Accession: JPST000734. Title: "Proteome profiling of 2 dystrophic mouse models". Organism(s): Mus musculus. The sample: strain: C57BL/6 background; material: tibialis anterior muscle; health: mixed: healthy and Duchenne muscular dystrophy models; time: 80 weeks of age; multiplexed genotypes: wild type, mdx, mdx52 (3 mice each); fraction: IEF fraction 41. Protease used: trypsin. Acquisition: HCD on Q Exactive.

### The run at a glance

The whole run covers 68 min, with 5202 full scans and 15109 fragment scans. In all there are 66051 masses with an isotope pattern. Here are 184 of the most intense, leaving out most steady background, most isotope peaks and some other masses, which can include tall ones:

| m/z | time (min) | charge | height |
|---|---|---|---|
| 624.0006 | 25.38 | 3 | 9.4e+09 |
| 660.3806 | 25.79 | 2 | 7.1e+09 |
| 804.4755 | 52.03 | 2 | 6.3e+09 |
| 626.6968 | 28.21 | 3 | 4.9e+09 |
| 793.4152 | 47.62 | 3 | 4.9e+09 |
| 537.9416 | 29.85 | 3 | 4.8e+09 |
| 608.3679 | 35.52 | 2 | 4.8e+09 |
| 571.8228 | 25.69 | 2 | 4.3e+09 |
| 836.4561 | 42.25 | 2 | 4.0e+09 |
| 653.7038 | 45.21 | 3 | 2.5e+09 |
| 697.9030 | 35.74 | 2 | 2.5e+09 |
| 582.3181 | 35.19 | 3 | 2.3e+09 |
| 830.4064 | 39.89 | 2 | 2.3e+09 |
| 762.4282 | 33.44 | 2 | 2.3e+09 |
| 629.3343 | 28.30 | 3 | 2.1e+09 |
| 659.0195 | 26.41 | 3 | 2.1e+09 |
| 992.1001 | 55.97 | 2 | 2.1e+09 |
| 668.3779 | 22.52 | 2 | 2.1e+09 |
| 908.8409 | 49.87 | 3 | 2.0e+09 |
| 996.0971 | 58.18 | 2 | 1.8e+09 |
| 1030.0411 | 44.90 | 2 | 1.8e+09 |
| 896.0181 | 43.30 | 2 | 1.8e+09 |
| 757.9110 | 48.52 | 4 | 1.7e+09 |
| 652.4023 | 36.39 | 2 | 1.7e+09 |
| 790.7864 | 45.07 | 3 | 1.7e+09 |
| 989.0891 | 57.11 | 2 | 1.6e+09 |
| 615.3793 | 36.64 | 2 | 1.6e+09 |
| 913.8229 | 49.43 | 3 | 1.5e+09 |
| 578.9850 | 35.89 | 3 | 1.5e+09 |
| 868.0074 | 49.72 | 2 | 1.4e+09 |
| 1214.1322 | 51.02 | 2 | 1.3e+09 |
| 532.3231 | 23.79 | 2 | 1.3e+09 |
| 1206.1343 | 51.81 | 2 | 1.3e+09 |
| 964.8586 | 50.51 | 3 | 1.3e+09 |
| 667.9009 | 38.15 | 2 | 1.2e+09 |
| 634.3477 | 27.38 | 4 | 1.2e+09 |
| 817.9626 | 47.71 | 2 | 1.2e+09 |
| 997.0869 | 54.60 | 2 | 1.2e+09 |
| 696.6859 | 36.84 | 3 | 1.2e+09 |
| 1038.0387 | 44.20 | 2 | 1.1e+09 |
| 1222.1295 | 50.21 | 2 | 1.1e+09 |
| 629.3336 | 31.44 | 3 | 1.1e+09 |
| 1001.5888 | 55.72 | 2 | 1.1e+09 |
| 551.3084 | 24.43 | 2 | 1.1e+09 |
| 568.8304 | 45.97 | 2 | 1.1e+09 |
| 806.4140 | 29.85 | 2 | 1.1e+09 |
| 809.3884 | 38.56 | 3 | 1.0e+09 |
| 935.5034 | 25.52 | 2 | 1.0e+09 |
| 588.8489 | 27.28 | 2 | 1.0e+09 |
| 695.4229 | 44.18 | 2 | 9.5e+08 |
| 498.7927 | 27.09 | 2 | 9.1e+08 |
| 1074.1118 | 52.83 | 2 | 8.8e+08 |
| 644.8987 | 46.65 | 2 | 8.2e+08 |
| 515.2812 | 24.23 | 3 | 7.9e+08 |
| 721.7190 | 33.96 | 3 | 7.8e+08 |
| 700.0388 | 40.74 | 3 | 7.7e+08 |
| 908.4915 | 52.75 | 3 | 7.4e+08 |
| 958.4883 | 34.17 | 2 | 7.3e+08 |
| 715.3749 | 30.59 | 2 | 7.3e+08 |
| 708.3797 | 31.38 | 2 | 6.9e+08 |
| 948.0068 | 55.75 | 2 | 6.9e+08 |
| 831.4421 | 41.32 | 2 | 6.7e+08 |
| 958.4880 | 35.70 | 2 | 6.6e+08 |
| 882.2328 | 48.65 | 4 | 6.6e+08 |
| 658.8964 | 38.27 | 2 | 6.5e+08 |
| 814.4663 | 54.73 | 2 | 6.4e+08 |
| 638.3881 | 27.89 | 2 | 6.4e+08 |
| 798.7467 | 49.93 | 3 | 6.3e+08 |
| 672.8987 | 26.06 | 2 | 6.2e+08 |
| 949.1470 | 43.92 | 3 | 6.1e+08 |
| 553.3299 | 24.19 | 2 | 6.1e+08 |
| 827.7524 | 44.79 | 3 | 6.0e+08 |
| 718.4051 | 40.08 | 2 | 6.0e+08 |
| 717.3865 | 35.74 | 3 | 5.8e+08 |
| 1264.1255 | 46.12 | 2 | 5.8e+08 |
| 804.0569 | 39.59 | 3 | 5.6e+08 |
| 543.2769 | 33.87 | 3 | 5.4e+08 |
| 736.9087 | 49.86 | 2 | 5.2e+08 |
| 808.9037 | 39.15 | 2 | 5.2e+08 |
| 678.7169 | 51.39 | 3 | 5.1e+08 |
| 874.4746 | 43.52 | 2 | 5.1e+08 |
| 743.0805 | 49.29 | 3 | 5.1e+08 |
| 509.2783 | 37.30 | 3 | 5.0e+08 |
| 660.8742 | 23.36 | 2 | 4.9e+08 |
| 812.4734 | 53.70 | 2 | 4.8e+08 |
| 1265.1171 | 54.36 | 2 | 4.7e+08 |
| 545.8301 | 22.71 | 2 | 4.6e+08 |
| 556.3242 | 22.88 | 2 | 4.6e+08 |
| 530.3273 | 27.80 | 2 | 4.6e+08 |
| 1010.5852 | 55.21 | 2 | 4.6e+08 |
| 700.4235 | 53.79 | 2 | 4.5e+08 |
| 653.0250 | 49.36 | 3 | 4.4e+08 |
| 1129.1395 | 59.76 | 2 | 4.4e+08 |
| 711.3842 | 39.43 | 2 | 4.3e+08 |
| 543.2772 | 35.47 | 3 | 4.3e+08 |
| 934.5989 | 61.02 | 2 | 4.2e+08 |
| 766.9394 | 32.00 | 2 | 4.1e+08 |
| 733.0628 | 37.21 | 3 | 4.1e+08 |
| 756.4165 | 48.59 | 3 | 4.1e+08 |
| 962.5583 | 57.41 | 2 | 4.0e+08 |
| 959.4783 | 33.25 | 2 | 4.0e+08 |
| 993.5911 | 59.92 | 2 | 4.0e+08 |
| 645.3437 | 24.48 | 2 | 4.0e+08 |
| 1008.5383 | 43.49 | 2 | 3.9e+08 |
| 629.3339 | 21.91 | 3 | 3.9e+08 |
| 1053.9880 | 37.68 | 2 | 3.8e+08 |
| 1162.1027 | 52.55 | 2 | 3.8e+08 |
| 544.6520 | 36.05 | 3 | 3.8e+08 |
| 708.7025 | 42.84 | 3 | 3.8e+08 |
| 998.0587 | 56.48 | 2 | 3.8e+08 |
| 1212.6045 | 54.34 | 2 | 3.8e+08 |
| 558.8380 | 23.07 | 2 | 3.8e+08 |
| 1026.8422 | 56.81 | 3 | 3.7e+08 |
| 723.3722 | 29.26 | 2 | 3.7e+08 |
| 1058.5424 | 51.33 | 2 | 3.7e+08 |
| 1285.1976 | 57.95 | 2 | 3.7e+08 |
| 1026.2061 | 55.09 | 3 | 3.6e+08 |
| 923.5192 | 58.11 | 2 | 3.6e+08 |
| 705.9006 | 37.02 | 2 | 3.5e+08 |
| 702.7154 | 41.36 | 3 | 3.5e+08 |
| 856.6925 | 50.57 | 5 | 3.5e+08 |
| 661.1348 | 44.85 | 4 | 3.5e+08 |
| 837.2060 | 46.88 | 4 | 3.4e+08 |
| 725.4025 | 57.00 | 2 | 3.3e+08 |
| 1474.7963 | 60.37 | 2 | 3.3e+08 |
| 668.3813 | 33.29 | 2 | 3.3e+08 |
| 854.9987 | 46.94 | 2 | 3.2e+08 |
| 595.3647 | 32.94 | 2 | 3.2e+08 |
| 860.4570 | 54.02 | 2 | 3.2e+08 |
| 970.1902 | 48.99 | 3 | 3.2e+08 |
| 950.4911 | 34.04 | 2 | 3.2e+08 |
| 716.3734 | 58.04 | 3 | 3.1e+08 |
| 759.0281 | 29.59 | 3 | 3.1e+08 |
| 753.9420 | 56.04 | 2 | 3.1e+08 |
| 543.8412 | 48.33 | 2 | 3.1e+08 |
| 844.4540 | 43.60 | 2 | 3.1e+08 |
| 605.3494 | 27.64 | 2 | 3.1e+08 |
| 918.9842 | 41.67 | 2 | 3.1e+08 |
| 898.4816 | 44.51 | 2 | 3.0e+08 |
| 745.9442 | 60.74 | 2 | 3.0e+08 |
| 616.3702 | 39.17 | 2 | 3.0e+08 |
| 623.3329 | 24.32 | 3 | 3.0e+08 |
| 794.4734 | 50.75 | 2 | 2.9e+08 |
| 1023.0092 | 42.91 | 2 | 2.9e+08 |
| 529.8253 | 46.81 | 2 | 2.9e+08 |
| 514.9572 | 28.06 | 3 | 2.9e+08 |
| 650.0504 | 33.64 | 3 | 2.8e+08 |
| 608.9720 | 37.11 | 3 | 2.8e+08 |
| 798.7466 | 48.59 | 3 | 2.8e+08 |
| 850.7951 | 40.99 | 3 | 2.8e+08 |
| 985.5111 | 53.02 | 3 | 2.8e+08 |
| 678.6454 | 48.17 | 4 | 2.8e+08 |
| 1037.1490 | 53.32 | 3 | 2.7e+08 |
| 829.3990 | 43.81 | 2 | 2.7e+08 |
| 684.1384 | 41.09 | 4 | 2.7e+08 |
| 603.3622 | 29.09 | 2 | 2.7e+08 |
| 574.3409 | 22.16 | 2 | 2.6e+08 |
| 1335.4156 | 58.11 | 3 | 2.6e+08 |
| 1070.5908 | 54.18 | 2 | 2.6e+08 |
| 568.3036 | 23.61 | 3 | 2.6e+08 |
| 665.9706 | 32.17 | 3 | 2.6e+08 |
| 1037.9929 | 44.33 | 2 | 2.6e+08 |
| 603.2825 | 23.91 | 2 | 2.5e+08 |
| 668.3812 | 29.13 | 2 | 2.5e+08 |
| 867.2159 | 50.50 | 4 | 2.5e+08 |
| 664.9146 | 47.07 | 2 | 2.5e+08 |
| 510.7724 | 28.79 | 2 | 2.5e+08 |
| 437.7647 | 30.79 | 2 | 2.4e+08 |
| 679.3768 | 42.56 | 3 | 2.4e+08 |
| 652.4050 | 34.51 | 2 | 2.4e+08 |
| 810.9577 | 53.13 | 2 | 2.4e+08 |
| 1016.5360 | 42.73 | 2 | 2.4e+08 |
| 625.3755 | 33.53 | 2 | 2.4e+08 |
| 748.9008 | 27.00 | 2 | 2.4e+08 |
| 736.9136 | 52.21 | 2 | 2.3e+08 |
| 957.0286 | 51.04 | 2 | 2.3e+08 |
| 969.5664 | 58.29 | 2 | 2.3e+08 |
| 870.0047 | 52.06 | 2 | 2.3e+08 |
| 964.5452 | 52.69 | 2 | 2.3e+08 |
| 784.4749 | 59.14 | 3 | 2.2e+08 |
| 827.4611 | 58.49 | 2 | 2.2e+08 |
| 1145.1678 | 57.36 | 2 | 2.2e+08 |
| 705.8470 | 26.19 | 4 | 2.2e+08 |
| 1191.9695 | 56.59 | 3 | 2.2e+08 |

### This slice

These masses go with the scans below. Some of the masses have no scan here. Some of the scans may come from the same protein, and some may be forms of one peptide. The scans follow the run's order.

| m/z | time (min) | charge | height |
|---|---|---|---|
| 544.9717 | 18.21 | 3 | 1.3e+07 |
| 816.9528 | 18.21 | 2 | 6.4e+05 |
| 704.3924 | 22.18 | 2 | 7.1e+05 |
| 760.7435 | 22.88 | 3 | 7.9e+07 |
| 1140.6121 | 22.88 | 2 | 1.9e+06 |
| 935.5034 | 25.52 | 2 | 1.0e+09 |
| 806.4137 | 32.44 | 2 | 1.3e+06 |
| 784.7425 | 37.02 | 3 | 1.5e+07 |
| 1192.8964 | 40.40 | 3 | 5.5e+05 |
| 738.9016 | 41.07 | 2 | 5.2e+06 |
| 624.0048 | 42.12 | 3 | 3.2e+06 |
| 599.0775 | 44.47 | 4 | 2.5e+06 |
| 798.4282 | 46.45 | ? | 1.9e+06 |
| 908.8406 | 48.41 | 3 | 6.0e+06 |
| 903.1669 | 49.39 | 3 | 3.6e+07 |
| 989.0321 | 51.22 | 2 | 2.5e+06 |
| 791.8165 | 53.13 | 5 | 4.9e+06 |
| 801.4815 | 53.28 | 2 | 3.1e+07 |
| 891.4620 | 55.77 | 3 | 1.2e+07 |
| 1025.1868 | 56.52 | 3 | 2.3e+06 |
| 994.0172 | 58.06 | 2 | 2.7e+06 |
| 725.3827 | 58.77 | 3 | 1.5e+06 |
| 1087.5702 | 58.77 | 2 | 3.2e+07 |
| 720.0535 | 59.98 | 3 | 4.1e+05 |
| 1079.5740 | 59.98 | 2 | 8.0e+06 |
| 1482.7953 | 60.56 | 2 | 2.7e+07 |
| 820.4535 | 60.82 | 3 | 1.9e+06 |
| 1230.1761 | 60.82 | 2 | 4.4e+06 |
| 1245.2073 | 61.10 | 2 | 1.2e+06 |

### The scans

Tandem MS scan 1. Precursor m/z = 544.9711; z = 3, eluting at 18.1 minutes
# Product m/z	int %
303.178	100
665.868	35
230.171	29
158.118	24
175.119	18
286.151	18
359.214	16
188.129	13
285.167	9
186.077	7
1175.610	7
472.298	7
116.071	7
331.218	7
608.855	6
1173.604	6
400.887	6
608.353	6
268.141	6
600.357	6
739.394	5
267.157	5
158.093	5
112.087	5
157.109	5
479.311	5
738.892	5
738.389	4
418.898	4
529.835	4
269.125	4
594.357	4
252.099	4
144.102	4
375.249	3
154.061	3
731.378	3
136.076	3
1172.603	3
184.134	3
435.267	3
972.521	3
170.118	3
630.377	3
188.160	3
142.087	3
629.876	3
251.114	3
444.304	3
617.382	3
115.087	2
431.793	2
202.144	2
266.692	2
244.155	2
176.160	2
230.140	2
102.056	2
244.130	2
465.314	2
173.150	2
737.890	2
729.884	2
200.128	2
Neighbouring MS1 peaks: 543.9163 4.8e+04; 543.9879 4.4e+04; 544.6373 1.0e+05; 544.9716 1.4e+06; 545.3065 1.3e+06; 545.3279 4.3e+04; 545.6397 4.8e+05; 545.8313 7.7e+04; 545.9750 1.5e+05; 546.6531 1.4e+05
What each peak is: 175.119: y1, 303.178: y2, 359.214: b1, 472.298: b2, 600.357: b3, 479.311: b4^2+, 608.353: b6^2+, 665.868: b7^2+, 157.109: y1-H2O, 158.093: y1-NH3, 285.167: y2-H2O, 286.151: y2-NH3, 331.218: a1, 444.304: a2, 731.378: K[TMT6plex]EED internal, 102.056: immonium E, 112.087: immonium R-NH3, 230.171: tag ion, 608.855: b6^2+ M+1
Sequence: [TMT6plex]-ELQK[TMT6plex]EEDQR (99%)
From: Cdc42-interacting protein 4 (Trip10, Q8CJ53)

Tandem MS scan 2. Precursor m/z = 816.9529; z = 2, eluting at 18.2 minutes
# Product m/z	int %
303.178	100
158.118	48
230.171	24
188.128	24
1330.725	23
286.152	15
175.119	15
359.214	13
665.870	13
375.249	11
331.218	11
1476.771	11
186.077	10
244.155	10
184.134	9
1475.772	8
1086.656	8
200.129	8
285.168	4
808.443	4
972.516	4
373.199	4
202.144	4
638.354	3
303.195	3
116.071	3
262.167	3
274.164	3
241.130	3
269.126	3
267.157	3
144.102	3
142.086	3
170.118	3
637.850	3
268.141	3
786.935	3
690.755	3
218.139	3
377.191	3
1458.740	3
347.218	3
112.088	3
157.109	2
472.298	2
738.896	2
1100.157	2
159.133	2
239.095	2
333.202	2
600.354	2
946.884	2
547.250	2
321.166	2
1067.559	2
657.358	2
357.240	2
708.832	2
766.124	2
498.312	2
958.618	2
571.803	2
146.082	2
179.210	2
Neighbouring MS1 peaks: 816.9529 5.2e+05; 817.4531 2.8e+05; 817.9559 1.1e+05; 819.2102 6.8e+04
The same neutral mass as scan 1, at another charge and at about the same time. Shared peaks include scan 1's b1, b2, b3, b7^2+, y1 and y2.
What each peak is: 175.119: y1, 303.178: y2, 547.250: y4, 637.850: y8^2+, 359.214: b1, 472.298: b2, 600.354: b3, 1086.656: b5, 1330.725: b7, 665.870: b7^2+, 157.109: y1-H2O, 285.168: y2-H2O, 286.152: y2-NH3, 657.358: b7-NH3^2+, 331.218: a1, 808.443: precursor-NH3^2+, 112.088: immonium R-NH3, 230.171: tag ion, 638.354: y8^2+ M+1
Sequence: [TMT6plex]-ELQK[TMT6plex]EEDQR (98%)
From: Cdc42-interacting protein 4 (Trip10, Q8CJ53)

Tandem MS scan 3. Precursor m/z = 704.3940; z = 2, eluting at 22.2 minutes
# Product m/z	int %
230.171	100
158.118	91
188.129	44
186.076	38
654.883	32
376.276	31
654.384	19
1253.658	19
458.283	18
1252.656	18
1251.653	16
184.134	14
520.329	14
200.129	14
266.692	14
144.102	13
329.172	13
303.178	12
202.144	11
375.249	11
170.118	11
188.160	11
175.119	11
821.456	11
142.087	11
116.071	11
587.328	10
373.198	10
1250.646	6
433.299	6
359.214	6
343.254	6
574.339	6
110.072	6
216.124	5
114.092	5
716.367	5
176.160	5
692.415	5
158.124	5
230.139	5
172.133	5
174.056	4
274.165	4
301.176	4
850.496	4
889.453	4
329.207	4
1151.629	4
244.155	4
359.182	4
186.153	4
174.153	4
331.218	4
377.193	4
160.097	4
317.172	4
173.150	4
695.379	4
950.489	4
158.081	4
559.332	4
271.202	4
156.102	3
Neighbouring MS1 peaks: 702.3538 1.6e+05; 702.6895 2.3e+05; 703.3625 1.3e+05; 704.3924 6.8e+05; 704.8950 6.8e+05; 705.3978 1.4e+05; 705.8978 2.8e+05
What each peak is: 376.276: y1, 433.299: y2, 520.329: y3, 692.415: y5, 821.456: y6, 950.489: y7, 458.283: b1, 587.328: b2, 716.367: b3, 559.332: a2, 695.379: precursor-H2O^2+, 230.171: tag ion
Sequence: [TMT6plex]-K[Succinyl]EEATSGK[TMT6plex] (40%)
From: Myosin-4 (Myh4, Q5SX39) (or a close relative), if the peptide is right

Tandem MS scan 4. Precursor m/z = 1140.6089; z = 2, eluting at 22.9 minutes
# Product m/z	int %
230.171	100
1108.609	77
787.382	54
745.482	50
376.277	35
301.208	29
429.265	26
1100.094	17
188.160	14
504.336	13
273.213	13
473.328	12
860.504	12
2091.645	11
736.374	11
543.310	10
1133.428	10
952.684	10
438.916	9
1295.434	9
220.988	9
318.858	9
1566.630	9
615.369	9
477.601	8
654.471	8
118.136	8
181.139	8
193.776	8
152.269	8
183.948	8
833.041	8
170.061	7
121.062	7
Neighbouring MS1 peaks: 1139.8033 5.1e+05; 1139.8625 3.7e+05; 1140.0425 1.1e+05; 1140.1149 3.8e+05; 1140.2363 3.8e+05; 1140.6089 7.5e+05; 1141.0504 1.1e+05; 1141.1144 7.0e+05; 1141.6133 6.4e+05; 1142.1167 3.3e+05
What each peak is: 376.277: y1, 504.336: y2, 745.482: y4, 860.504: y5, 301.208: b1, 429.265: b2, 543.310: b3, 787.382: b5, 615.369: y3-NH3, 273.213: a1, 1108.609: precursor-CH4SO^2+, 230.171: tag ion
Sequence: [TMT6plex]-AQNEDM[Oxidation]EK[TMT6plex]DLQQK[TMT6plex] (99%)
From: Laminin subunit alpha-2 (Lama2, Q60675)

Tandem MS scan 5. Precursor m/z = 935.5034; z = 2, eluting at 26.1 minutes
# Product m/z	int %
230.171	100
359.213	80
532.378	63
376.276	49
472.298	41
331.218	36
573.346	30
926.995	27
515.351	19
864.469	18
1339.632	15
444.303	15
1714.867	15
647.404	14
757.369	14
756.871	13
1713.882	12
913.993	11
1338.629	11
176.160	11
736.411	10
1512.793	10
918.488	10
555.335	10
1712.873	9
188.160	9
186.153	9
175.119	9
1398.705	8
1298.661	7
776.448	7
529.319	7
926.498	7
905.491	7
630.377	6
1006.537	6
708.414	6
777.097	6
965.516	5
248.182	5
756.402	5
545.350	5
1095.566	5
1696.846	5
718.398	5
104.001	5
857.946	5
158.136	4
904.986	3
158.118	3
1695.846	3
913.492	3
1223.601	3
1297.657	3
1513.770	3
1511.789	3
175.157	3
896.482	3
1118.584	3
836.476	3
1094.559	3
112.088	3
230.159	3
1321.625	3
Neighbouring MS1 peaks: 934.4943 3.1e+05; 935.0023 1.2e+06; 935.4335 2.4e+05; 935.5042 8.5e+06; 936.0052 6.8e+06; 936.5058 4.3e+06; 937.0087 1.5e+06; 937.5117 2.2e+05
What each peak is: 376.276: y1, 532.378: y2, 647.404: y3, 776.448: y4, 905.491: y5, 1006.537: y6, 1297.657: y8, 1398.705: y9, 1511.789: y10, 756.402: y10^2+, 359.213: b1, 472.298: b2, 573.346: b3, 736.411: b4, 864.469: b5, 965.516: b6, 1094.559: b7, 1223.601: b8, 1338.629: b9, 515.351: y2-NH3, 630.377: y3-NH3, 555.335: b3-H2O, 718.398: b4-H2O, 331.218: a1, 444.303: a2, 545.350: a3, 708.414: a4, 836.476: a5, 926.498: precursor-H2O^2+, 926.995: precursor-NH3^2+, 112.088: immonium R-NH3, 230.171: tag ion, 1339.632: b9 M+1
Sequence: [TMT6plex]-ELTYQTEEDRK[TMT6plex] (99%)
From: Myosin-4 (Myh4, Q5SX39) (or a close relative)

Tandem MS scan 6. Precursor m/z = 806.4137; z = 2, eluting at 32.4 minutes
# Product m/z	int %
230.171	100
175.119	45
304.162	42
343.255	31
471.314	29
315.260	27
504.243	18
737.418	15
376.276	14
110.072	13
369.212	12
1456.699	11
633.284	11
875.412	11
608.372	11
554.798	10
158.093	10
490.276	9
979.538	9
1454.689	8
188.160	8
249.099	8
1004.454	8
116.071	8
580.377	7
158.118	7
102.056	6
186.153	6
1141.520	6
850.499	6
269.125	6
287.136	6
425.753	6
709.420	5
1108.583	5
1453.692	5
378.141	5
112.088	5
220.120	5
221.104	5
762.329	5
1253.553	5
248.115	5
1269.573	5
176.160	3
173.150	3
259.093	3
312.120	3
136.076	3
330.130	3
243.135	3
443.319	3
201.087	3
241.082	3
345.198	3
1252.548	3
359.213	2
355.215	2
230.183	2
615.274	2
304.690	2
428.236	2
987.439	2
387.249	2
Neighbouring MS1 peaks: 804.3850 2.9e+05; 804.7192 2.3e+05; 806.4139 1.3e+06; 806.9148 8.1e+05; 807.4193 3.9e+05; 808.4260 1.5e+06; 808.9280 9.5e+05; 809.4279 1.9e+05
What each peak is: 175.119: y1, 304.162: y2, 504.243: y4, 633.284: y5, 762.329: y6, 875.412: y7, 1004.454: y8, 1141.520: y9, 1269.573: y10, 343.255: b1, 471.314: b2, 608.372: b3, 737.418: b4, 850.499: b5, 425.753: b5^2+, 979.538: b6, 490.276: b6^2+, 1108.583: b7, 554.798: b7^2+, 158.093: y1-NH3, 287.136: y2-NH3, 615.274: y5-H2O, 1252.548: y10-NH3, 315.260: a1, 443.319: a2, 580.377: a3, 709.420: a4, 201.087: EA internal, 241.082: EE-H2O internal, 243.135: EL internal, 259.093: EE internal, 312.120: EEA-H2O internal, 330.130: EEA internal, 102.056: immonium E, 110.072: immonium H, 112.088: immonium R-NH3, 230.171: tag ion
Sequence: [TMT6plex]-IQHELEEAEER (50%); else [TMT6plex]-LQHELEEAEER (50%)
From: Myosin-4 (Myh4, Q5SX39) (or a close relative)

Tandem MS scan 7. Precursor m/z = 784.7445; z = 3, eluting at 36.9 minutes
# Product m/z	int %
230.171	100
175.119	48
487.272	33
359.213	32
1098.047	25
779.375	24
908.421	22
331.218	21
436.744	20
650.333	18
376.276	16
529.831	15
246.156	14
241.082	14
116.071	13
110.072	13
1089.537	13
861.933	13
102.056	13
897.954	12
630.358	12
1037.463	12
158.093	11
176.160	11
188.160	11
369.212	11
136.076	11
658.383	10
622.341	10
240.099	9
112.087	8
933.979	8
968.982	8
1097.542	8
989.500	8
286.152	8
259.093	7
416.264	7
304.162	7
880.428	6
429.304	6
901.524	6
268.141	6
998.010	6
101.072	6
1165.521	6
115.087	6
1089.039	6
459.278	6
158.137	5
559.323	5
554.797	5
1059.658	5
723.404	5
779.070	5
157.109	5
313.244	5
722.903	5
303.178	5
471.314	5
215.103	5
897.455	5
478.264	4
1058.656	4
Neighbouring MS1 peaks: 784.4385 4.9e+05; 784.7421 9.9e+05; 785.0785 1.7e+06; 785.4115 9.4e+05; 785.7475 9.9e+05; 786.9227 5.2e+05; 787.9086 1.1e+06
What each peak is: 175.119: y1, 303.178: y2, 416.264: y3, 559.323: y4, 630.358: y5, 1058.656: y7, 529.831: y7^2+, 658.383: y9^2+, 722.903: y10^2+, 359.213: b1, 487.272: b2, 650.333: b3, 779.375: b4, 908.421: b5, 1037.463: b6, 1165.521: b7, 861.933: b10^2+, 897.455: b11^2+, 968.982: b12^2+, 157.109: y1-H2O, 158.093: y1-NH3, 286.152: y2-NH3, 331.218: a1, 459.278: a2, 622.341: a3, 880.428: a5, 779.070: precursor-NH3^3+, 215.103: AE[Methyl] internal, 241.082: EE-H2O internal, 259.093: EE internal, 429.304: AK[TMT6plex] internal, 101.072: immonium Q, 102.056: immonium E, 112.087: immonium R-NH3, 136.076: immonium Y, 230.171: tag ion, 723.404: y10^2+ M+1, 1059.658: y7 M+1
Sequence: [TMT6plex]-EQYEEEQEAK[TMT6plex]AE[Methyl]LQR (90%)
From: Myosin-4 (Myh4, Q5SX39) (or a close relative)

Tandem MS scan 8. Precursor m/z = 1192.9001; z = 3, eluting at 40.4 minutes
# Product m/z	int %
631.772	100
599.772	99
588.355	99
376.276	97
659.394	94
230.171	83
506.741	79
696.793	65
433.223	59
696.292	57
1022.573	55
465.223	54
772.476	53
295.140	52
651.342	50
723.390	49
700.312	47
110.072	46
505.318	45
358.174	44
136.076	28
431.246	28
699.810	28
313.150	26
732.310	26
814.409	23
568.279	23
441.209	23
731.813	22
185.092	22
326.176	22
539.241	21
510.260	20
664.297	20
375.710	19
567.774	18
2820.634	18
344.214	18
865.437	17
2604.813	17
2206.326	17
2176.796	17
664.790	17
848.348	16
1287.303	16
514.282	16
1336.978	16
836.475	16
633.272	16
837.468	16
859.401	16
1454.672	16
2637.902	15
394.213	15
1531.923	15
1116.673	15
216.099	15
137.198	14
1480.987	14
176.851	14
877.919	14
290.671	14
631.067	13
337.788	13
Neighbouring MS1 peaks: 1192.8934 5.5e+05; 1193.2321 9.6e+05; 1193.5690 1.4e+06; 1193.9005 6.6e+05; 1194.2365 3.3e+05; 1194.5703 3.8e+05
What each peak is: 376.276: y1, 505.318: y2, 723.390: y4, 836.475: y5, 344.214: b1, 431.246: b2, 631.772: b9^2+, 696.292: b10^2+, 731.813: b11^2+, 588.355: y3-CH4SO, 659.394: y4-CH4SO, 772.476: y5-CH4SO, 1022.573: y7-CH4SO, 848.348: b13-NH3^2+, 295.140: PSQ-H2O internal, 313.150: PSQ internal, 441.209: PSQQ internal, 110.072: immonium H, 136.076: immonium Y, 230.171: tag ion, 696.793: b10^2+ M+1, 732.310: b11^2+ M+1
Sequence: [TMT6plex]-NSMHVDM[Dioxidation]ADEAYSIGPAPSQQSYLAM[Oxidation]EK[TMT6plex] (20%); else [TMT6plex]-NSM[Dioxidation]HVDMADEAYSIGPAPSQQSYLAM[Oxidation]EK[TMT6plex] (15%)
From: Methylcrotonoyl-CoA carboxylase subunit alpha, mitochondrial (Mccc1, Q99MR8), if the peptide is right

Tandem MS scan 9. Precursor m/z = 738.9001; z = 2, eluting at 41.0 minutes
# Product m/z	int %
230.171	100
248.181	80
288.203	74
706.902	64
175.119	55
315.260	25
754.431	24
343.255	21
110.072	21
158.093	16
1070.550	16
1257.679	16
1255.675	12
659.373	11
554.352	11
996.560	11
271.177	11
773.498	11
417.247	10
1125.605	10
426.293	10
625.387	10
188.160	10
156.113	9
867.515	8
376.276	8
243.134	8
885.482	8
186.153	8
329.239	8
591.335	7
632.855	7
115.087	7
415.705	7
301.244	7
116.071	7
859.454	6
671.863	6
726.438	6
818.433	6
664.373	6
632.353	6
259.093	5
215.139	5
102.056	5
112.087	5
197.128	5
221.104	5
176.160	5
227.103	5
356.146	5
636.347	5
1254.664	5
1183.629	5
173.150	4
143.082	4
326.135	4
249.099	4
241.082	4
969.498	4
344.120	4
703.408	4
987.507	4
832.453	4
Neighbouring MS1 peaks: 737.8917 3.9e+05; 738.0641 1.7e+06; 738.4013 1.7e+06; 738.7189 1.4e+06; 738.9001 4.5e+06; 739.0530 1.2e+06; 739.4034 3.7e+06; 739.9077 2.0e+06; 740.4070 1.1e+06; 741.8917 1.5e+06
What each peak is: 175.119: y1, 288.203: y2, 417.247: y3, 659.373: y5, 859.454: y7, 987.507: y8, 343.255: b1, 818.433: b5, 158.093: y1-NH3, 271.177: y2-NH3, 969.498: y8-H2O, 1070.550: y9-CH4SO, 426.293: b2-CH4SO, 554.352: b3-CH4SO, 625.387: b4-CH4SO, 754.431: b5-CH4SO, 867.515: b6-CH4SO, 996.560: b7-CH4SO, 1125.605: b8-CH4SO, 315.260: a1, 706.902: precursor-CH4SO^2+, 102.056: immonium E, 112.087: immonium R-NH3, 230.171: tag ion
Sequence: [TMT6plex]-LM[Oxidation]QAEIEELR (99%)
From: Myosin-4 (Myh4, Q5SX39)

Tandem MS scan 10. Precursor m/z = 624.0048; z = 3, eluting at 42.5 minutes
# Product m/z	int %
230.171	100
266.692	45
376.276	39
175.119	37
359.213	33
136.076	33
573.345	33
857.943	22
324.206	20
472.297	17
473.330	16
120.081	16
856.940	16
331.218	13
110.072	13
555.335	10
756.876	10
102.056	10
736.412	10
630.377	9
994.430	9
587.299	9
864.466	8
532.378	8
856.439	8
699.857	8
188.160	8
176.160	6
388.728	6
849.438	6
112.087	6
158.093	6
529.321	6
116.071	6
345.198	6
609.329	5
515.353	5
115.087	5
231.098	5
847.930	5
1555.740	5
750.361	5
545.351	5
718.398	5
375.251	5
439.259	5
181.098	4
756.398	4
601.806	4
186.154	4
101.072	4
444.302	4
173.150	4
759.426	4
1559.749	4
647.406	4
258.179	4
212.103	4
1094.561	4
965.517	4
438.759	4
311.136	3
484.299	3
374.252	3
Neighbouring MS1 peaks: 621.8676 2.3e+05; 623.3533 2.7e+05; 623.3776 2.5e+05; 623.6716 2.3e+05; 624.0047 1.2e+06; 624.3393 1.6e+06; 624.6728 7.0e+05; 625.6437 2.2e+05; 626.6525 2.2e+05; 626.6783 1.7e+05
Same neutral mass as scan 5, in a different charge state, but 16 min later. Shared peaks include that scan's b4, b5, b6, b7, y1, y2, y3 and y10^2+.
What each peak is: 376.276: y1, 532.378: y2, 266.692: y2^2+, 647.406: y3, 324.206: y3^2+, 388.728: y4^2+, 699.857: y9^2+, 756.398: y10^2+, 359.213: b1, 472.297: b2, 573.345: b3, 736.412: b4, 864.466: b5, 965.517: b6, 1094.561: b7, 515.353: y2-NH3, 258.179: y2-NH3^2+, 630.377: y3-NH3, 759.426: y4-NH3, 555.335: b3-H2O, 718.398: b4-H2O, 331.218: a1, 444.302: a2, 545.351: a3, 231.098: TE internal, 101.072: immonium Q, 102.056: immonium E, 112.087: immonium R-NH3, 136.076: immonium Y, 230.171: tag ion
Sequence: [TMT6plex]-ELTYQTEEDRK[TMT6plex] (99%)
From: Myosin-4 (Myh4, Q5SX39) (or a close relative)

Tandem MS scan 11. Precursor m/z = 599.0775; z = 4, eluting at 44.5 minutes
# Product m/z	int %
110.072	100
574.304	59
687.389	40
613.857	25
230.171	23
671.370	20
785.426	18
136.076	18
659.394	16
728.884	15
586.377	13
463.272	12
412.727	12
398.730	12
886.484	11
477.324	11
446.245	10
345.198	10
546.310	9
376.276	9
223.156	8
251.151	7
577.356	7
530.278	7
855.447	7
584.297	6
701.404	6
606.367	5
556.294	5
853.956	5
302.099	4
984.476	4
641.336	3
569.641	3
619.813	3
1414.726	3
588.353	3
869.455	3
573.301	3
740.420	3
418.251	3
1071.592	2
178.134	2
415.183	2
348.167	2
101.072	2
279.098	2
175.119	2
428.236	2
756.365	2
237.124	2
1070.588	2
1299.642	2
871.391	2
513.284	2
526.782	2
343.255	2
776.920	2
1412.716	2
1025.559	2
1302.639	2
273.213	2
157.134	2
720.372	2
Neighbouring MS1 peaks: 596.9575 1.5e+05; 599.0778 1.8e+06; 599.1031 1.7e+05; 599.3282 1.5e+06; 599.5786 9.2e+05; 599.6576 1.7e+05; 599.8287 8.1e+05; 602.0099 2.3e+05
What each peak is: 376.276: y1, 586.377: y3, 701.404: y4, 886.484: y6, 613.857: y9^2+, 671.370: y10^2+, 728.884: y11^2+, 785.426: y12^2+, 853.956: y13^2+, 569.641: y13^3+, 345.198: b1, 446.245: b2, 574.304: b3, 687.389: b4, 412.727: b5^2+, 526.782: b7^2+, 584.297: b8^2+, 619.813: b9^2+, 869.455: y6-NH3, 1025.559: y7-NH3, 513.284: y7-NH3^2+, 720.372: y11-NH3^2+, 776.920: y12-NH3^2+, 428.236: b2-H2O, 556.294: b3-H2O, 418.251: a2, 546.310: a3, 659.394: a4, 223.156: LH-CO internal, 251.151: LH internal, 302.099: DDA internal, 415.183: LDDA internal, 101.072: immonium Q, 110.072: immonium H, 230.171: tag ion
Sequence: [TMT6plex]-DTQLHLDDALRGQDD[Dehydrated]LK[TMT6plex] (85%)
From: Myosin-4 (Myh4, Q5SX39)

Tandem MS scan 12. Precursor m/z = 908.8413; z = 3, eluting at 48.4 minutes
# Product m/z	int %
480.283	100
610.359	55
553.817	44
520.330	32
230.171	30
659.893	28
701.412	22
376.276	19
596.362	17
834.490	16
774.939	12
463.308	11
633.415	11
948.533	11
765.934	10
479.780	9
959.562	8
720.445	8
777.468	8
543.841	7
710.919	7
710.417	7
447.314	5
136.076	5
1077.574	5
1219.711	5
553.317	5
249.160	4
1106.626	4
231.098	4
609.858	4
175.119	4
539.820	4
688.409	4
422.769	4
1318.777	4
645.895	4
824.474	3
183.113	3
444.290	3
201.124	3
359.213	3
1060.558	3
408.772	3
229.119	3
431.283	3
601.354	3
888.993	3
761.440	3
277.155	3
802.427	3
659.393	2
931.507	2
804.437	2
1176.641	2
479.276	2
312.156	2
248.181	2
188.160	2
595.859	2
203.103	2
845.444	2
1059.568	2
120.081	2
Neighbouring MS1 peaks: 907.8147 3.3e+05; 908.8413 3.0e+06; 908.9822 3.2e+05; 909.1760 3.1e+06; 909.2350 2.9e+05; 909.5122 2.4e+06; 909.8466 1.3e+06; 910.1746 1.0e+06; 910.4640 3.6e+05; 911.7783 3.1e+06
What each peak is: 376.276: y1, 463.308: y2, 520.330: y3, 633.415: y4, 720.445: y5, 777.468: y6, 834.490: y7, 948.533: y8, 1077.574: y9, 1176.641: y10, 359.213: b1, 422.769: b4^2+, 959.562: b5, 480.283: b5^2+, 1106.626: b6, 553.817: b6^2+, 1219.711: b7, 610.359: b7^2+, 1318.777: b8, 659.893: b8^2+, 710.417: b9^2+, 774.939: b10^2+, 824.474: b11^2+, 888.993: b12^2+, 931.507: y8-NH3, 1059.568: y9-H2O, 1060.558: y9-NH3, 601.354: b7-H2O^2+, 701.412: b9-H2O^2+, 765.934: b10-H2O^2+, 183.113: VT-H2O internal, 201.124: VT internal, 203.103: TE-CO internal, 229.119: EV internal, 231.098: TE internal, 120.081: immonium F, 230.171: tag ion, 710.919: b9^2+ M+1
Sequence: [TMT6plex]-EK[TMT6plex]GADFLVTEVENGGSLGSK[TMT6plex] (99%)
From: Pyruvate kinase PKM (Pkm, P52480)

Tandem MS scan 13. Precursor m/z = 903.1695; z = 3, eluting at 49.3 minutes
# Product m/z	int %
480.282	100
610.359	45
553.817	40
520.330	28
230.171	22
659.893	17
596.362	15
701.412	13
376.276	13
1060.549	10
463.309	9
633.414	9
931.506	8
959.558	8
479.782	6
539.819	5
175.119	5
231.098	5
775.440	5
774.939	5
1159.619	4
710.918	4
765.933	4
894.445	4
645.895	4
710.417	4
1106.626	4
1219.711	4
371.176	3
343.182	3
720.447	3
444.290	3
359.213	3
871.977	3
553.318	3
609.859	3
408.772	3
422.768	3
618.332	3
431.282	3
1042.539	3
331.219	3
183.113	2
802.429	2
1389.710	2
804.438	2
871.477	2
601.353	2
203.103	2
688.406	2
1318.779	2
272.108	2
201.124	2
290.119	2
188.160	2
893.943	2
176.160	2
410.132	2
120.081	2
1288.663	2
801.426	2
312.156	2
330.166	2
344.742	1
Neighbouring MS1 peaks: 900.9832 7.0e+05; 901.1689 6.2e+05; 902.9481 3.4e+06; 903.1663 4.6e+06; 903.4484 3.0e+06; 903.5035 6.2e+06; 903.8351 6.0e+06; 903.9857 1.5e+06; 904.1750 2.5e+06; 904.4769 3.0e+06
Compared with scan 12, the neutral mass is about 17.02 Da lighter. Shared peaks include that scan's b8^2+, b9^2+, b10^2+, y1, y2, y3, y4 and y5. Shifted by that mass: that scan's y8 to 931.506, y9 to 1060.549, y10 to 1159.619.
What each peak is: 376.276: y1, 463.309: y2, 520.330: y3, 633.414: y4, 720.447: y5, 931.506: y8, 1060.549: y9, 1159.619: y10, 1288.663: y11, 1389.710: y12, 359.213: b1, 422.768: b4^2+, 959.558: b5, 480.282: b5^2+, 1106.626: b6, 553.817: b6^2+, 1219.711: b7, 610.359: b7^2+, 1318.779: b8, 659.893: b8^2+, 710.417: b9^2+, 774.939: b10^2+, 1042.539: y9-H2O, 601.353: b7-H2O^2+, 701.412: b9-H2O^2+, 765.933: b10-H2O^2+, 331.219: a1, 183.113: VT-H2O internal, 201.124: VT internal, 203.103: TE-CO internal, 231.098: TE internal, 312.156: VTE-H2O internal, 330.166: VTE internal, 120.081: immonium F, 230.171: tag ion, 710.918: b9^2+ M+1, 775.440: b10^2+ M+1
Sequence: [TMT6plex]-EK[TMT6plex]GADFLVTEVEN[Ammonia-loss]GGSLGSK[TMT6plex] (70%)
From: Pyruvate kinase PKM (Pkm, P52480), if the peptide is right

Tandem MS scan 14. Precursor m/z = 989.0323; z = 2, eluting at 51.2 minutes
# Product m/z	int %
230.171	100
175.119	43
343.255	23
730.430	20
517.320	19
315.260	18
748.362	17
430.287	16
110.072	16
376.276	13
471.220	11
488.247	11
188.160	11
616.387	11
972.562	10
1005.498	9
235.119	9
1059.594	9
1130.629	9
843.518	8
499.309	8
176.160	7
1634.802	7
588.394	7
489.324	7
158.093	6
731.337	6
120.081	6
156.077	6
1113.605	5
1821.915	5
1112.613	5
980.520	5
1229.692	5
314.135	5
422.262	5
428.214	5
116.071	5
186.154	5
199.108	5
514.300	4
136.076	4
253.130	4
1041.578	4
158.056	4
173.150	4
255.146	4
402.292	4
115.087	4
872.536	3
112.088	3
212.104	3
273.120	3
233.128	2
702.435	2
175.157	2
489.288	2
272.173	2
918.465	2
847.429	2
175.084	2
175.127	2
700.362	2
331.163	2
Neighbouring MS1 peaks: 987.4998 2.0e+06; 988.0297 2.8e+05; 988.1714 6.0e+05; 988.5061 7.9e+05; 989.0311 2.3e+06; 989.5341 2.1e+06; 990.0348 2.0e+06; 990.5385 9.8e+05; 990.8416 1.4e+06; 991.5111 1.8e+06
What each peak is: 175.119: y1, 488.247: y4, 748.362: y6, 847.429: y7, 918.465: y8, 1005.498: y9, 1634.802: y15, 343.255: b1, 430.287: b2, 517.320: b3, 616.387: b4, 730.430: b5, 843.518: b6, 972.562: b7, 1059.594: b8, 1130.629: b9, 1229.692: b10, 158.093: y1-NH3, 273.120: y2-NH3, 471.220: y4-NH3, 731.337: y6-NH3, 499.309: b3-H2O, 1041.578: b8-H2O, 1112.613: b9-H2O, 1113.605: b9-NH3, 315.260: a1, 402.292: a2, 489.324: a3, 588.394: a4, 702.435: a5, 980.520: precursor-NH3^2+, 199.108: PT internal, 314.135: PTD internal, 112.088: immonium R-NH3, 136.076: immonium Y, 230.171: tag ion
Sequence: [TMT6plex]-LSSVNLESAVPYPTDR (99%)
From: Laminin subunit alpha-2 (Lama2, Q60675)

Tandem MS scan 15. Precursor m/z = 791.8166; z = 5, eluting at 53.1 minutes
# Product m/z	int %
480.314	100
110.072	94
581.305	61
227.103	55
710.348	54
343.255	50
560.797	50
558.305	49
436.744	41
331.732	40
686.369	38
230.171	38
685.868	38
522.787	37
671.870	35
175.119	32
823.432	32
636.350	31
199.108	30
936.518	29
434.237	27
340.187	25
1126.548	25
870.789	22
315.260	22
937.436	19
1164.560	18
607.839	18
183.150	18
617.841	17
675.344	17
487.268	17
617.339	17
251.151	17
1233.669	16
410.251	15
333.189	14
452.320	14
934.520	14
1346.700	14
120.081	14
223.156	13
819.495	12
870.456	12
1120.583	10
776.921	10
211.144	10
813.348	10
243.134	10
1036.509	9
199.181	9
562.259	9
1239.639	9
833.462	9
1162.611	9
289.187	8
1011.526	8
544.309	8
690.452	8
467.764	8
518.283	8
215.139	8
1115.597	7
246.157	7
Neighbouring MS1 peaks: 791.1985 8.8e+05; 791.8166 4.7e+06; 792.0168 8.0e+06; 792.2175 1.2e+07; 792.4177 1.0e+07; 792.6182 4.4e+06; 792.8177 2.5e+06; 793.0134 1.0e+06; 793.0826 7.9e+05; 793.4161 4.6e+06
What each peak is: 175.119: y1, 246.157: y2, 333.189: y3, 434.237: y4, 581.305: y5, 710.348: y6, 823.432: y7, 936.518: y8, 1162.611: y10, 1346.700: y12, 343.255: b1, 480.314: b2, 289.187: b3^2+, 690.452: b4, 819.495: b5, 410.251: b5^2+, 934.520: b6, 467.764: b6^2+, 1120.583: b8, 560.797: b8^2+, 1233.669: b9, 617.339: b9^2+, 685.868: b10^2+, 870.456: b22^3+, 487.268: b7-H2O^2+, 776.921: b12-H2O^2+, 833.462: b13-H2O^2+, 315.260: a1, 452.320: a2, 183.150: PL-CO internal, 199.108: PE-CO internal, 211.144: PL internal, 215.139: LE-CO internal, 223.156: IH-CO internal, 227.103: PE internal, 243.134: LE internal, 251.151: IH internal, 340.187: PLE internal, 110.072: immonium H, 120.081: immonium F, 230.171: tag ion, 617.841: b9^2+ M+1, 686.369: b10^2+ M+1, 870.789: b22^3+ M+1
Sequence: [TMT6plex]-IHPLEN[Deamidated]GEIHISLINGRPSADDPSPELLEFTSAR (99%)
From: Laminin subunit alpha-2 (Lama2, Q60675)

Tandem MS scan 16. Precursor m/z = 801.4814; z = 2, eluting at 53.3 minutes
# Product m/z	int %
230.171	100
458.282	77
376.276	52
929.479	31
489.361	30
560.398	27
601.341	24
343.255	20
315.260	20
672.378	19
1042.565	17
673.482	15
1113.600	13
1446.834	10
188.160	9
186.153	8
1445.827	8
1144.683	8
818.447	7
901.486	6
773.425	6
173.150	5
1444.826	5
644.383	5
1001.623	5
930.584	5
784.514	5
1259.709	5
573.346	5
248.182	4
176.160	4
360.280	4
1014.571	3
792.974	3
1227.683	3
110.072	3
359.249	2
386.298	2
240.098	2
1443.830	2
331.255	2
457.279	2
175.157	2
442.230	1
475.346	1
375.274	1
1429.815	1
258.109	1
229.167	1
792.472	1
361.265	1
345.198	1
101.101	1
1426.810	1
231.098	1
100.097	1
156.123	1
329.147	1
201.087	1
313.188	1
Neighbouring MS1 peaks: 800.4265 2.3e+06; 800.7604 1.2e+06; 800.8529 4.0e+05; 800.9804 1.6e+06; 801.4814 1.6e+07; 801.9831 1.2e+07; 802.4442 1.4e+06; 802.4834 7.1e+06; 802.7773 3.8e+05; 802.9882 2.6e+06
What each peak is: 376.276: y1, 489.361: y2, 560.398: y3, 673.482: y4, 930.584: y6, 1001.623: y7, 1144.683: y8, 1259.709: y9, 343.255: b1, 458.282: b2, 601.341: b3, 672.378: b4, 929.479: b6, 1042.565: b7, 1113.600: b8, 359.249: y1-NH3, 784.514: y5-NH3, 457.279: y6-NH3^2+, 315.260: a1, 573.346: a3, 644.383: a4, 901.486: a6, 1014.571: a7, 792.472: precursor-H2O^2+, 792.974: precursor-NH3^2+, 201.087: AE internal, 240.098: EQ-H2O internal, 258.109: EQ internal, 313.188: QLA internal, 329.147: AEQ internal, 442.230: AEQL internal, 230.171: tag ion
Sequence: [TMT6plex]-LDE[Methyl]AEQLALK[TMT6plex] (45%); else [TMT6plex]-LDE[Methyl]AEQIALK[TMT6plex] (45%)
From: Myosin-4 (Myh4, Q5SX39) (or a close relative)

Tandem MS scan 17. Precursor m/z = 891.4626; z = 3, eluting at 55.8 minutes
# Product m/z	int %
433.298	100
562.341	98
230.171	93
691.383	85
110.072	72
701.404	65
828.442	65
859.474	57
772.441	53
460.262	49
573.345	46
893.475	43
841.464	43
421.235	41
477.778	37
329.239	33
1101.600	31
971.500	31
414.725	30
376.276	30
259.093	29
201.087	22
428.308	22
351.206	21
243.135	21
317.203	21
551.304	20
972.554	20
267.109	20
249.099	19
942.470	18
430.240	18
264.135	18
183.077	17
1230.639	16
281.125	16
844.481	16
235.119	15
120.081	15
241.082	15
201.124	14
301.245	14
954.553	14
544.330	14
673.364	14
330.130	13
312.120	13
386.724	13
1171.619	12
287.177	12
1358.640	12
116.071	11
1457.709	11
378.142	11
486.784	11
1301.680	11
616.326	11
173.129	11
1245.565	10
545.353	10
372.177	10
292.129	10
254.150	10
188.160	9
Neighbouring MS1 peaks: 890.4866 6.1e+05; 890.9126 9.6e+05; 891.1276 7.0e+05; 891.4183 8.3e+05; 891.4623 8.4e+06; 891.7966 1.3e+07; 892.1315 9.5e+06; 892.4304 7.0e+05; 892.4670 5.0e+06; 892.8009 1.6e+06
What each peak is: 376.276: y1, 433.298: y2, 562.341: y3, 691.383: y4, 828.442: y5, 414.725: y5^2+, 971.500: y6, 1171.619: y8, 317.203: b1, 460.262: b2, 573.345: b3, 701.404: b4, 772.441: b5, 859.474: b6, 972.554: b7, 1101.600: b8, 1230.639: b9, 1301.680: b10, 544.330: y3-H2O, 841.464: b6-H2O, 954.553: b7-H2O, 545.353: a3, 173.129: SL-CO internal, 183.077: EA-H2O internal, 201.087: EA internal, 201.124: SL internal, 241.082: EE-H2O internal, 243.135: LE internal, 249.099: HE-H2O internal, 259.093: EE internal, 267.109: HE internal, 281.125: E[Methyl]H internal, 312.120: EEA-H2O internal, 330.130: EEA internal, 372.177: LEE internal, 110.072: immonium H, 230.171: tag ion
Sequence: [TMT6plex]-SE[Methyl]LQASLEEAEASLE[Methyl]HEEGK[TMT6plex] (90%)
From: Myosin-4 (Myh4, Q5SX39)

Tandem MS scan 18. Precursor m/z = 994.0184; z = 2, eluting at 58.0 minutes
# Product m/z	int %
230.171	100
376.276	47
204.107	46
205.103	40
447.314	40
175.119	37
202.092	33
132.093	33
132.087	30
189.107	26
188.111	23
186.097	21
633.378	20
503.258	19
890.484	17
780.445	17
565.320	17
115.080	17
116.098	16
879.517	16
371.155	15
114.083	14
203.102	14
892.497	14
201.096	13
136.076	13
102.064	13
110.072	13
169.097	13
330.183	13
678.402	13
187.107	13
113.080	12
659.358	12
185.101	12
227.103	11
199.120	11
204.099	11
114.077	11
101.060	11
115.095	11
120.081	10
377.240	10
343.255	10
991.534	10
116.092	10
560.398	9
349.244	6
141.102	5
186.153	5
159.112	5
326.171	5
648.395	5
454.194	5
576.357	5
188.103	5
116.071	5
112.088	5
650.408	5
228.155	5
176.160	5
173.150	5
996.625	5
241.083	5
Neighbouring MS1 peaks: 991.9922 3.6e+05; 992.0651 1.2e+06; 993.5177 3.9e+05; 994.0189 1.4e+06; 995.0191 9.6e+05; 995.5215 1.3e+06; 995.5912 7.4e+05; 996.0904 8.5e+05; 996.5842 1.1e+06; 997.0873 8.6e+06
What each peak is: none made
Sequence: none found

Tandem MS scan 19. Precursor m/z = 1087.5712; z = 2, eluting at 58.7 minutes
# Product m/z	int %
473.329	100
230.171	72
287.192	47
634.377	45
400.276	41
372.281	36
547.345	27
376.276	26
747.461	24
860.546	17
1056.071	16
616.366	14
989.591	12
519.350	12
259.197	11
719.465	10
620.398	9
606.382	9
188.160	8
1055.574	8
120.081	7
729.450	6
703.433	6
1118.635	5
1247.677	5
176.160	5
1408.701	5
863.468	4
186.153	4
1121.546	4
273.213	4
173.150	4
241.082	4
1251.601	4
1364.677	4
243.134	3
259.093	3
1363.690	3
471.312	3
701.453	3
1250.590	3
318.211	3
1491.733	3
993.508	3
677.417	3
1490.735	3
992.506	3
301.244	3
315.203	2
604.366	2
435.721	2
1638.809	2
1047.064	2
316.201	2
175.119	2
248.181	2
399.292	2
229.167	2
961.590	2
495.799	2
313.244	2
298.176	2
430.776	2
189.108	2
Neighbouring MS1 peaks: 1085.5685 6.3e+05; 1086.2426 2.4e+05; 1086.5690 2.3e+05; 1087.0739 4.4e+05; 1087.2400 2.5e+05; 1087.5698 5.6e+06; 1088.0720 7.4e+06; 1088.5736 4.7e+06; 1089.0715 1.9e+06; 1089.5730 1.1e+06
What each peak is: 376.276: y1, 473.329: y2, 620.398: y3, 287.192: b1, 400.276: b2, 547.345: b3, 634.377: b4, 747.461: b5, 860.546: b6, 989.591: b7, 1118.635: b8, 1247.677: b9, 703.433: y4-CH4SO, 863.468: y5-CH4SO, 992.506: y6-CH4SO, 1121.546: y7-CH4SO, 1250.590: y8-CH4SO, 616.366: b4-H2O, 729.450: b5-H2O, 1490.735: b11-CH4SO, 259.197: a1, 372.281: a2, 519.350: a3, 606.382: a4, 719.465: a5, 961.590: a7, 1055.574: precursor-CH4SO^2+, 241.082: EE-H2O internal, 243.134: LE internal, 259.093: EE internal, 120.081: immonium F, 230.171: tag ion, 993.508: y6-CH4SO M+1, 1056.071: precursor-CH4SO^2+ M+1, 1251.601: y8-CH4SO M+1, 1491.733: b11-CH4SO M+1
Sequence: [TMT6plex]-GIFSILEEEC[Carbamidomethyl]M[Oxidation]FPK[TMT6plex] (99%)
From: Myosin-4 (Myh4, Q5SX39) (or a close relative)

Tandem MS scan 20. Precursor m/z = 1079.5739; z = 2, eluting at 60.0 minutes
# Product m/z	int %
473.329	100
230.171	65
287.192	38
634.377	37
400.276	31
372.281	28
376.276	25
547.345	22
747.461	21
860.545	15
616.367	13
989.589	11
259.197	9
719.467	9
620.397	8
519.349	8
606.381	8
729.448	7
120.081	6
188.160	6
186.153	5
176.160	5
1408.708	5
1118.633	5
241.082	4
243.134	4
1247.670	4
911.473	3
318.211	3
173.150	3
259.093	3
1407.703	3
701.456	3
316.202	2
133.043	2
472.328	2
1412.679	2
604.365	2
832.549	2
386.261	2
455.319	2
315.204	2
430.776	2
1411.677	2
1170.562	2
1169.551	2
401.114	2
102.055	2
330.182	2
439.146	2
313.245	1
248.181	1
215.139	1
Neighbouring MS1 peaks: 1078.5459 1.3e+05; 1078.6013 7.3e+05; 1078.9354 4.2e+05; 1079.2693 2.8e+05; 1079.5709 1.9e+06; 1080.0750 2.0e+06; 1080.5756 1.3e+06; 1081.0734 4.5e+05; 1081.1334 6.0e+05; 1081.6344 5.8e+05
Relative to scan 19, the neutral mass is about 15.99 Da lighter. Recurring here: scan 19's b5, b6, b7, b8, b9, y1, y2 and y3.
What each peak is: 376.276: y1, 473.329: y2, 620.397: y3, 911.473: y5, 1169.551: y7, 1411.677: y9, 287.192: b1, 400.276: b2, 547.345: b3, 634.377: b4, 747.461: b5, 860.545: b6, 989.589: b7, 1118.633: b8, 1247.670: b9, 1407.703: b10, 455.319: y2-H2O, 616.367: b4-H2O, 729.448: b5-H2O, 259.197: a1, 372.281: a2, 519.349: a3, 606.381: a4, 719.467: a5, 832.549: a6, 215.139: LE-CO internal, 241.082: EE-H2O internal, 243.134: LE internal, 259.093: EE internal, 439.146: C[Carbamidomethyl]MF internal, 102.055: immonium E, 120.081: immonium F, 133.043: immonium C(cam), 230.171: tag ion, 1170.562: y7 M+1, 1412.679: y9 M+1
Sequence: [TMT6plex]-GIFSILEEEC[Carbamidomethyl]MFPK[TMT6plex] (99%)
From: Myosin-4 (Myh4, Q5SX39) (or a close relative)

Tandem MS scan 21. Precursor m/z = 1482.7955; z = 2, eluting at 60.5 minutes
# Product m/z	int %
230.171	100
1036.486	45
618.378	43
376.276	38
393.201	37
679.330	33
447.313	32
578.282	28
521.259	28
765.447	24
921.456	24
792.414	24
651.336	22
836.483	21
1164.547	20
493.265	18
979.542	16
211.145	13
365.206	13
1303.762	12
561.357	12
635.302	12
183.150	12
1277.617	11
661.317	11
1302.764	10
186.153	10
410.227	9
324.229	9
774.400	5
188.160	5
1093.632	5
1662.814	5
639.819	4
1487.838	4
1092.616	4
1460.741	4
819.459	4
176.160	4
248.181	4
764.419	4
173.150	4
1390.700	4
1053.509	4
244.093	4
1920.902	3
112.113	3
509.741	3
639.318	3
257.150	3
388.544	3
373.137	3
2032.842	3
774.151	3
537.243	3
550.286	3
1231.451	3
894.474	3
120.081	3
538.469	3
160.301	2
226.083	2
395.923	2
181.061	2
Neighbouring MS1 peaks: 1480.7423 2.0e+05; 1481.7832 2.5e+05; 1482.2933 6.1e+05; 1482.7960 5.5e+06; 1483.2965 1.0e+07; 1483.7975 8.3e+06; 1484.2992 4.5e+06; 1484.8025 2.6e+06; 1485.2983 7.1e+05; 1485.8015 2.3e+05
What each peak is: none made
Sequence: no reliable match

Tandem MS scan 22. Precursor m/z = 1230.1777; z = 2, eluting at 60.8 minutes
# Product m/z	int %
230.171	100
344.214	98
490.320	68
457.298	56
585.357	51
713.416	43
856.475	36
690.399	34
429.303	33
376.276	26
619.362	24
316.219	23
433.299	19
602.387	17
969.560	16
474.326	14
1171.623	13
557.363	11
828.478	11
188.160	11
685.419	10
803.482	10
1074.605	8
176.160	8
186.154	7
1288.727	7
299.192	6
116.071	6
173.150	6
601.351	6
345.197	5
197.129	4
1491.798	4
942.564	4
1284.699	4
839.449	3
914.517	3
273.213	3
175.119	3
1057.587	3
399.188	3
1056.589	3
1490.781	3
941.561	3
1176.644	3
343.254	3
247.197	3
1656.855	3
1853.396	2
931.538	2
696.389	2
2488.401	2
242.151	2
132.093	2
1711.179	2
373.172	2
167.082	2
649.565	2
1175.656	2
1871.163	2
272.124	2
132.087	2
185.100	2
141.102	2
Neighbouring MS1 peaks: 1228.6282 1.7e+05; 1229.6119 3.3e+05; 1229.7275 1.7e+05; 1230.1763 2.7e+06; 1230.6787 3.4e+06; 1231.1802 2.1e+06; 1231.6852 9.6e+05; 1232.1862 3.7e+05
What each peak is: 376.276: y1, 433.299: y2, 490.320: y3, 619.362: y4, 690.399: y5, 803.482: y6, 931.538: y7, 1074.605: y8, 1175.656: y9, 1288.727: y10, 1490.781: y12, 344.214: b1, 457.298: b2, 585.357: b3, 713.416: b4, 856.475: b5, 969.560: b6, 1056.589: b7, 1171.623: b8, 1284.699: b9, 1656.855: b12, 601.351: y4-H2O, 914.517: y7-NH3, 1057.587: y8-NH3, 696.389: b4-NH3, 839.449: b5-NH3, 316.219: a1, 429.303: a2, 557.363: a3, 685.419: a4, 828.478: a5, 941.561: a6, 242.151: LQ internal, 272.124: QE[Methyl] internal, 373.172: TE[Methyl]Q internal, 230.171: tag ion
Sequence: [TMT6plex]-NLQQE[Methyl]ISDLTE[Methyl]QIAEGGK[TMT6plex] (90%)
From: Myosin-4 (Myh4, Q5SX39) (or a close relative)

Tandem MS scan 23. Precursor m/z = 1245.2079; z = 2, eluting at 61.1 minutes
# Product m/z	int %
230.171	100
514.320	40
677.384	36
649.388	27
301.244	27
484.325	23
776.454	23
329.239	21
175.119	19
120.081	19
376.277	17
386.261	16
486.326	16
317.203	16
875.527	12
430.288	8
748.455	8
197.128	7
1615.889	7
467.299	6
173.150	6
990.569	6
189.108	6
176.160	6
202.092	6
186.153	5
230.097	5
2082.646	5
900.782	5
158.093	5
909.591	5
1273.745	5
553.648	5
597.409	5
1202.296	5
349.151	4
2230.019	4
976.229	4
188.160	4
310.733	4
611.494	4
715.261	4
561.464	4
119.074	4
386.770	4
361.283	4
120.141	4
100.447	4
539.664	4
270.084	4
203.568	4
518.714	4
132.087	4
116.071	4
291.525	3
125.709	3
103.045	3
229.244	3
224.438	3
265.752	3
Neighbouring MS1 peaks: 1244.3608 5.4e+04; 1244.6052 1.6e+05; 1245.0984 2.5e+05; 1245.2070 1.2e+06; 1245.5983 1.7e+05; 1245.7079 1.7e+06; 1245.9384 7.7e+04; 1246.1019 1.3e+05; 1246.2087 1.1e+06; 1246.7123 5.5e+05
What each peak is: 175.119: y1, 484.325: y4, 597.409: y5, 909.591: y8, 329.239: b1, 386.261: b2, 514.320: b3, 677.384: b4, 776.454: b5, 875.527: b6, 158.093: y1-NH3, 467.299: y4-NH3, 301.244: a1, 486.326: a3, 649.388: a4, 748.455: a5, 197.128: PV internal, 349.151: GQY internal, 120.081: immonium F, 230.171: tag ion
Sequence: [TMT6plex]-VGQYVVNLDSFEQLALPVLR (99%)
From: Cancer-related nucleoside-triphosphatase homolog (Ntpcr, Q9CQA9)

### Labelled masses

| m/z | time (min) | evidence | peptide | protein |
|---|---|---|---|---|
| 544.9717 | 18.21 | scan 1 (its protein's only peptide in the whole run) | [TMT6plex]-ELQK[TMT6plex]EEDQR | Trip10 (rests on one peptide) |
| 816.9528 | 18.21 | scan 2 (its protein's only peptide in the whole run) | [TMT6plex]-ELQK[TMT6plex]EEDQR | Trip10 (rests on one peptide) |
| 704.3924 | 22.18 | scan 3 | [TMT6plex]-K[Succinyl]EEATSGK[TMT6plex] (only a guess) | Myh4 (or a close relative), if the peptide is right |
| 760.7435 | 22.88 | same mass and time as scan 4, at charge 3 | [TMT6plex]-AQNEDM[Oxidation]EK[TMT6plex]DLQQK[TMT6plex] | Lama2 |
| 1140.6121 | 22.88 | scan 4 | [TMT6plex]-AQNEDM[Oxidation]EK[TMT6plex]DLQQK[TMT6plex] | Lama2 |
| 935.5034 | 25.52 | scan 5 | [TMT6plex]-ELTYQTEEDRK[TMT6plex] | Myh4 (or a close relative) |
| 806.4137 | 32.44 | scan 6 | [TMT6plex]-IQHELEEAEER (I or L uncertain) | Myh4 (or a close relative) |
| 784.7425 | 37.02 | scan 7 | [TMT6plex]-EQYEEEQEAK[TMT6plex]AE[Methyl]LQR | Myh4 (or a close relative) |
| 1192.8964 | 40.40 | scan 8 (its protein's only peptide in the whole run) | [TMT6plex]-NSMHVDM[Dioxidation]ADEAYSIGPAPSQQSYLAM[Oxidation]EK[TMT6plex] (only a guess) | Mccc1, if the peptide is right (rests on one peptide) |
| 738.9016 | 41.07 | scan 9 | [TMT6plex]-LM[Oxidation]QAEIEELR | Myh4 |
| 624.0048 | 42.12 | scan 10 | [TMT6plex]-ELTYQTEEDRK[TMT6plex] | Myh4 (or a close relative) |
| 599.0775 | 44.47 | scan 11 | [TMT6plex]-DTQLHLDDALRGQDD[Dehydrated]LK[TMT6plex] | Myh4 |
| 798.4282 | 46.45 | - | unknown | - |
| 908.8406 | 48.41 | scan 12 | [TMT6plex]-EK[TMT6plex]GADFLVTEVENGGSLGSK[TMT6plex] | Pkm |
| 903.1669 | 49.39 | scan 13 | [TMT6plex]-EK[TMT6plex]GADFLVTEVEN[Ammonia-loss]GGSLGSK[TMT6plex] (uncertain) | Pkm, if the peptide is right |
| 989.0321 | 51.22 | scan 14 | [TMT6plex]-LSSVNLESAVPYPTDR | Lama2 |
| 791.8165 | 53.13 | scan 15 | [TMT6plex]-IHPLEN[Deamidated]GEIHISLINGRPSADDPSPELLEFTSAR | Lama2 |
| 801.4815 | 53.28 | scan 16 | [TMT6plex]-LDE[Methyl]AEQLALK[TMT6plex] (I or L uncertain) | Myh4 (or a close relative) |
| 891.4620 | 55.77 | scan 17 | [TMT6plex]-SE[Methyl]LQASLEEAEASLE[Methyl]HEEGK[TMT6plex] | Myh4 |
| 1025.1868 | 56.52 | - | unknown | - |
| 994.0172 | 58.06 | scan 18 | unknown | - |
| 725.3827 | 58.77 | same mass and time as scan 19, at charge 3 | [TMT6plex]-GIFSILEEEC[Carbamidomethyl]M[Oxidation]FPK[TMT6plex] | Myh4 (or a close relative) |
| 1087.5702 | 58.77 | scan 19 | [TMT6plex]-GIFSILEEEC[Carbamidomethyl]M[Oxidation]FPK[TMT6plex] | Myh4 (or a close relative) |
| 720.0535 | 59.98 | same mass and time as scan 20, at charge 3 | [TMT6plex]-GIFSILEEEC[Carbamidomethyl]MFPK[TMT6plex] | Myh4 (or a close relative) |
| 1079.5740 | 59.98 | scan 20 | [TMT6plex]-GIFSILEEEC[Carbamidomethyl]MFPK[TMT6plex] | Myh4 (or a close relative) |
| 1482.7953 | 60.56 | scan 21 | unknown | - |
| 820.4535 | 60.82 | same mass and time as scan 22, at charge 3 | [TMT6plex]-NLQQE[Methyl]ISDLTE[Methyl]QIAEGGK[TMT6plex] | Myh4 (or a close relative) |
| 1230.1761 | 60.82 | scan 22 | [TMT6plex]-NLQQE[Methyl]ISDLTE[Methyl]QIAEGGK[TMT6plex] | Myh4 (or a close relative) |
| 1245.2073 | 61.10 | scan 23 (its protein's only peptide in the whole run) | [TMT6plex]-VGQYVVNLDSFEQLALPVLR | Ntpcr (rests on one peptide) |

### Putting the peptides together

- Scans 4, 14 and 15: 3 peptides of Laminin subunit alpha-2 (Lama2, Q60675). These scans cover residues 202-235, 696-711 and 1759-1771 of its 3118 residues.
- Scans 5, 6, 7, 9, 10, 11, 16, 17, 19, 20 and 22: 9 peptides of Myosin-4 (Myh4, Q5SX39). These scans cover residues 532-545, 1349-1363, 1508-1525, 1542-1561, 1656-1672, 1684-1693, 1801-1810, 1853-1863 and 1903-1913 of its 1939 residues. 6 of the peptides could also come from a close relative. Scan 3 may belong here too.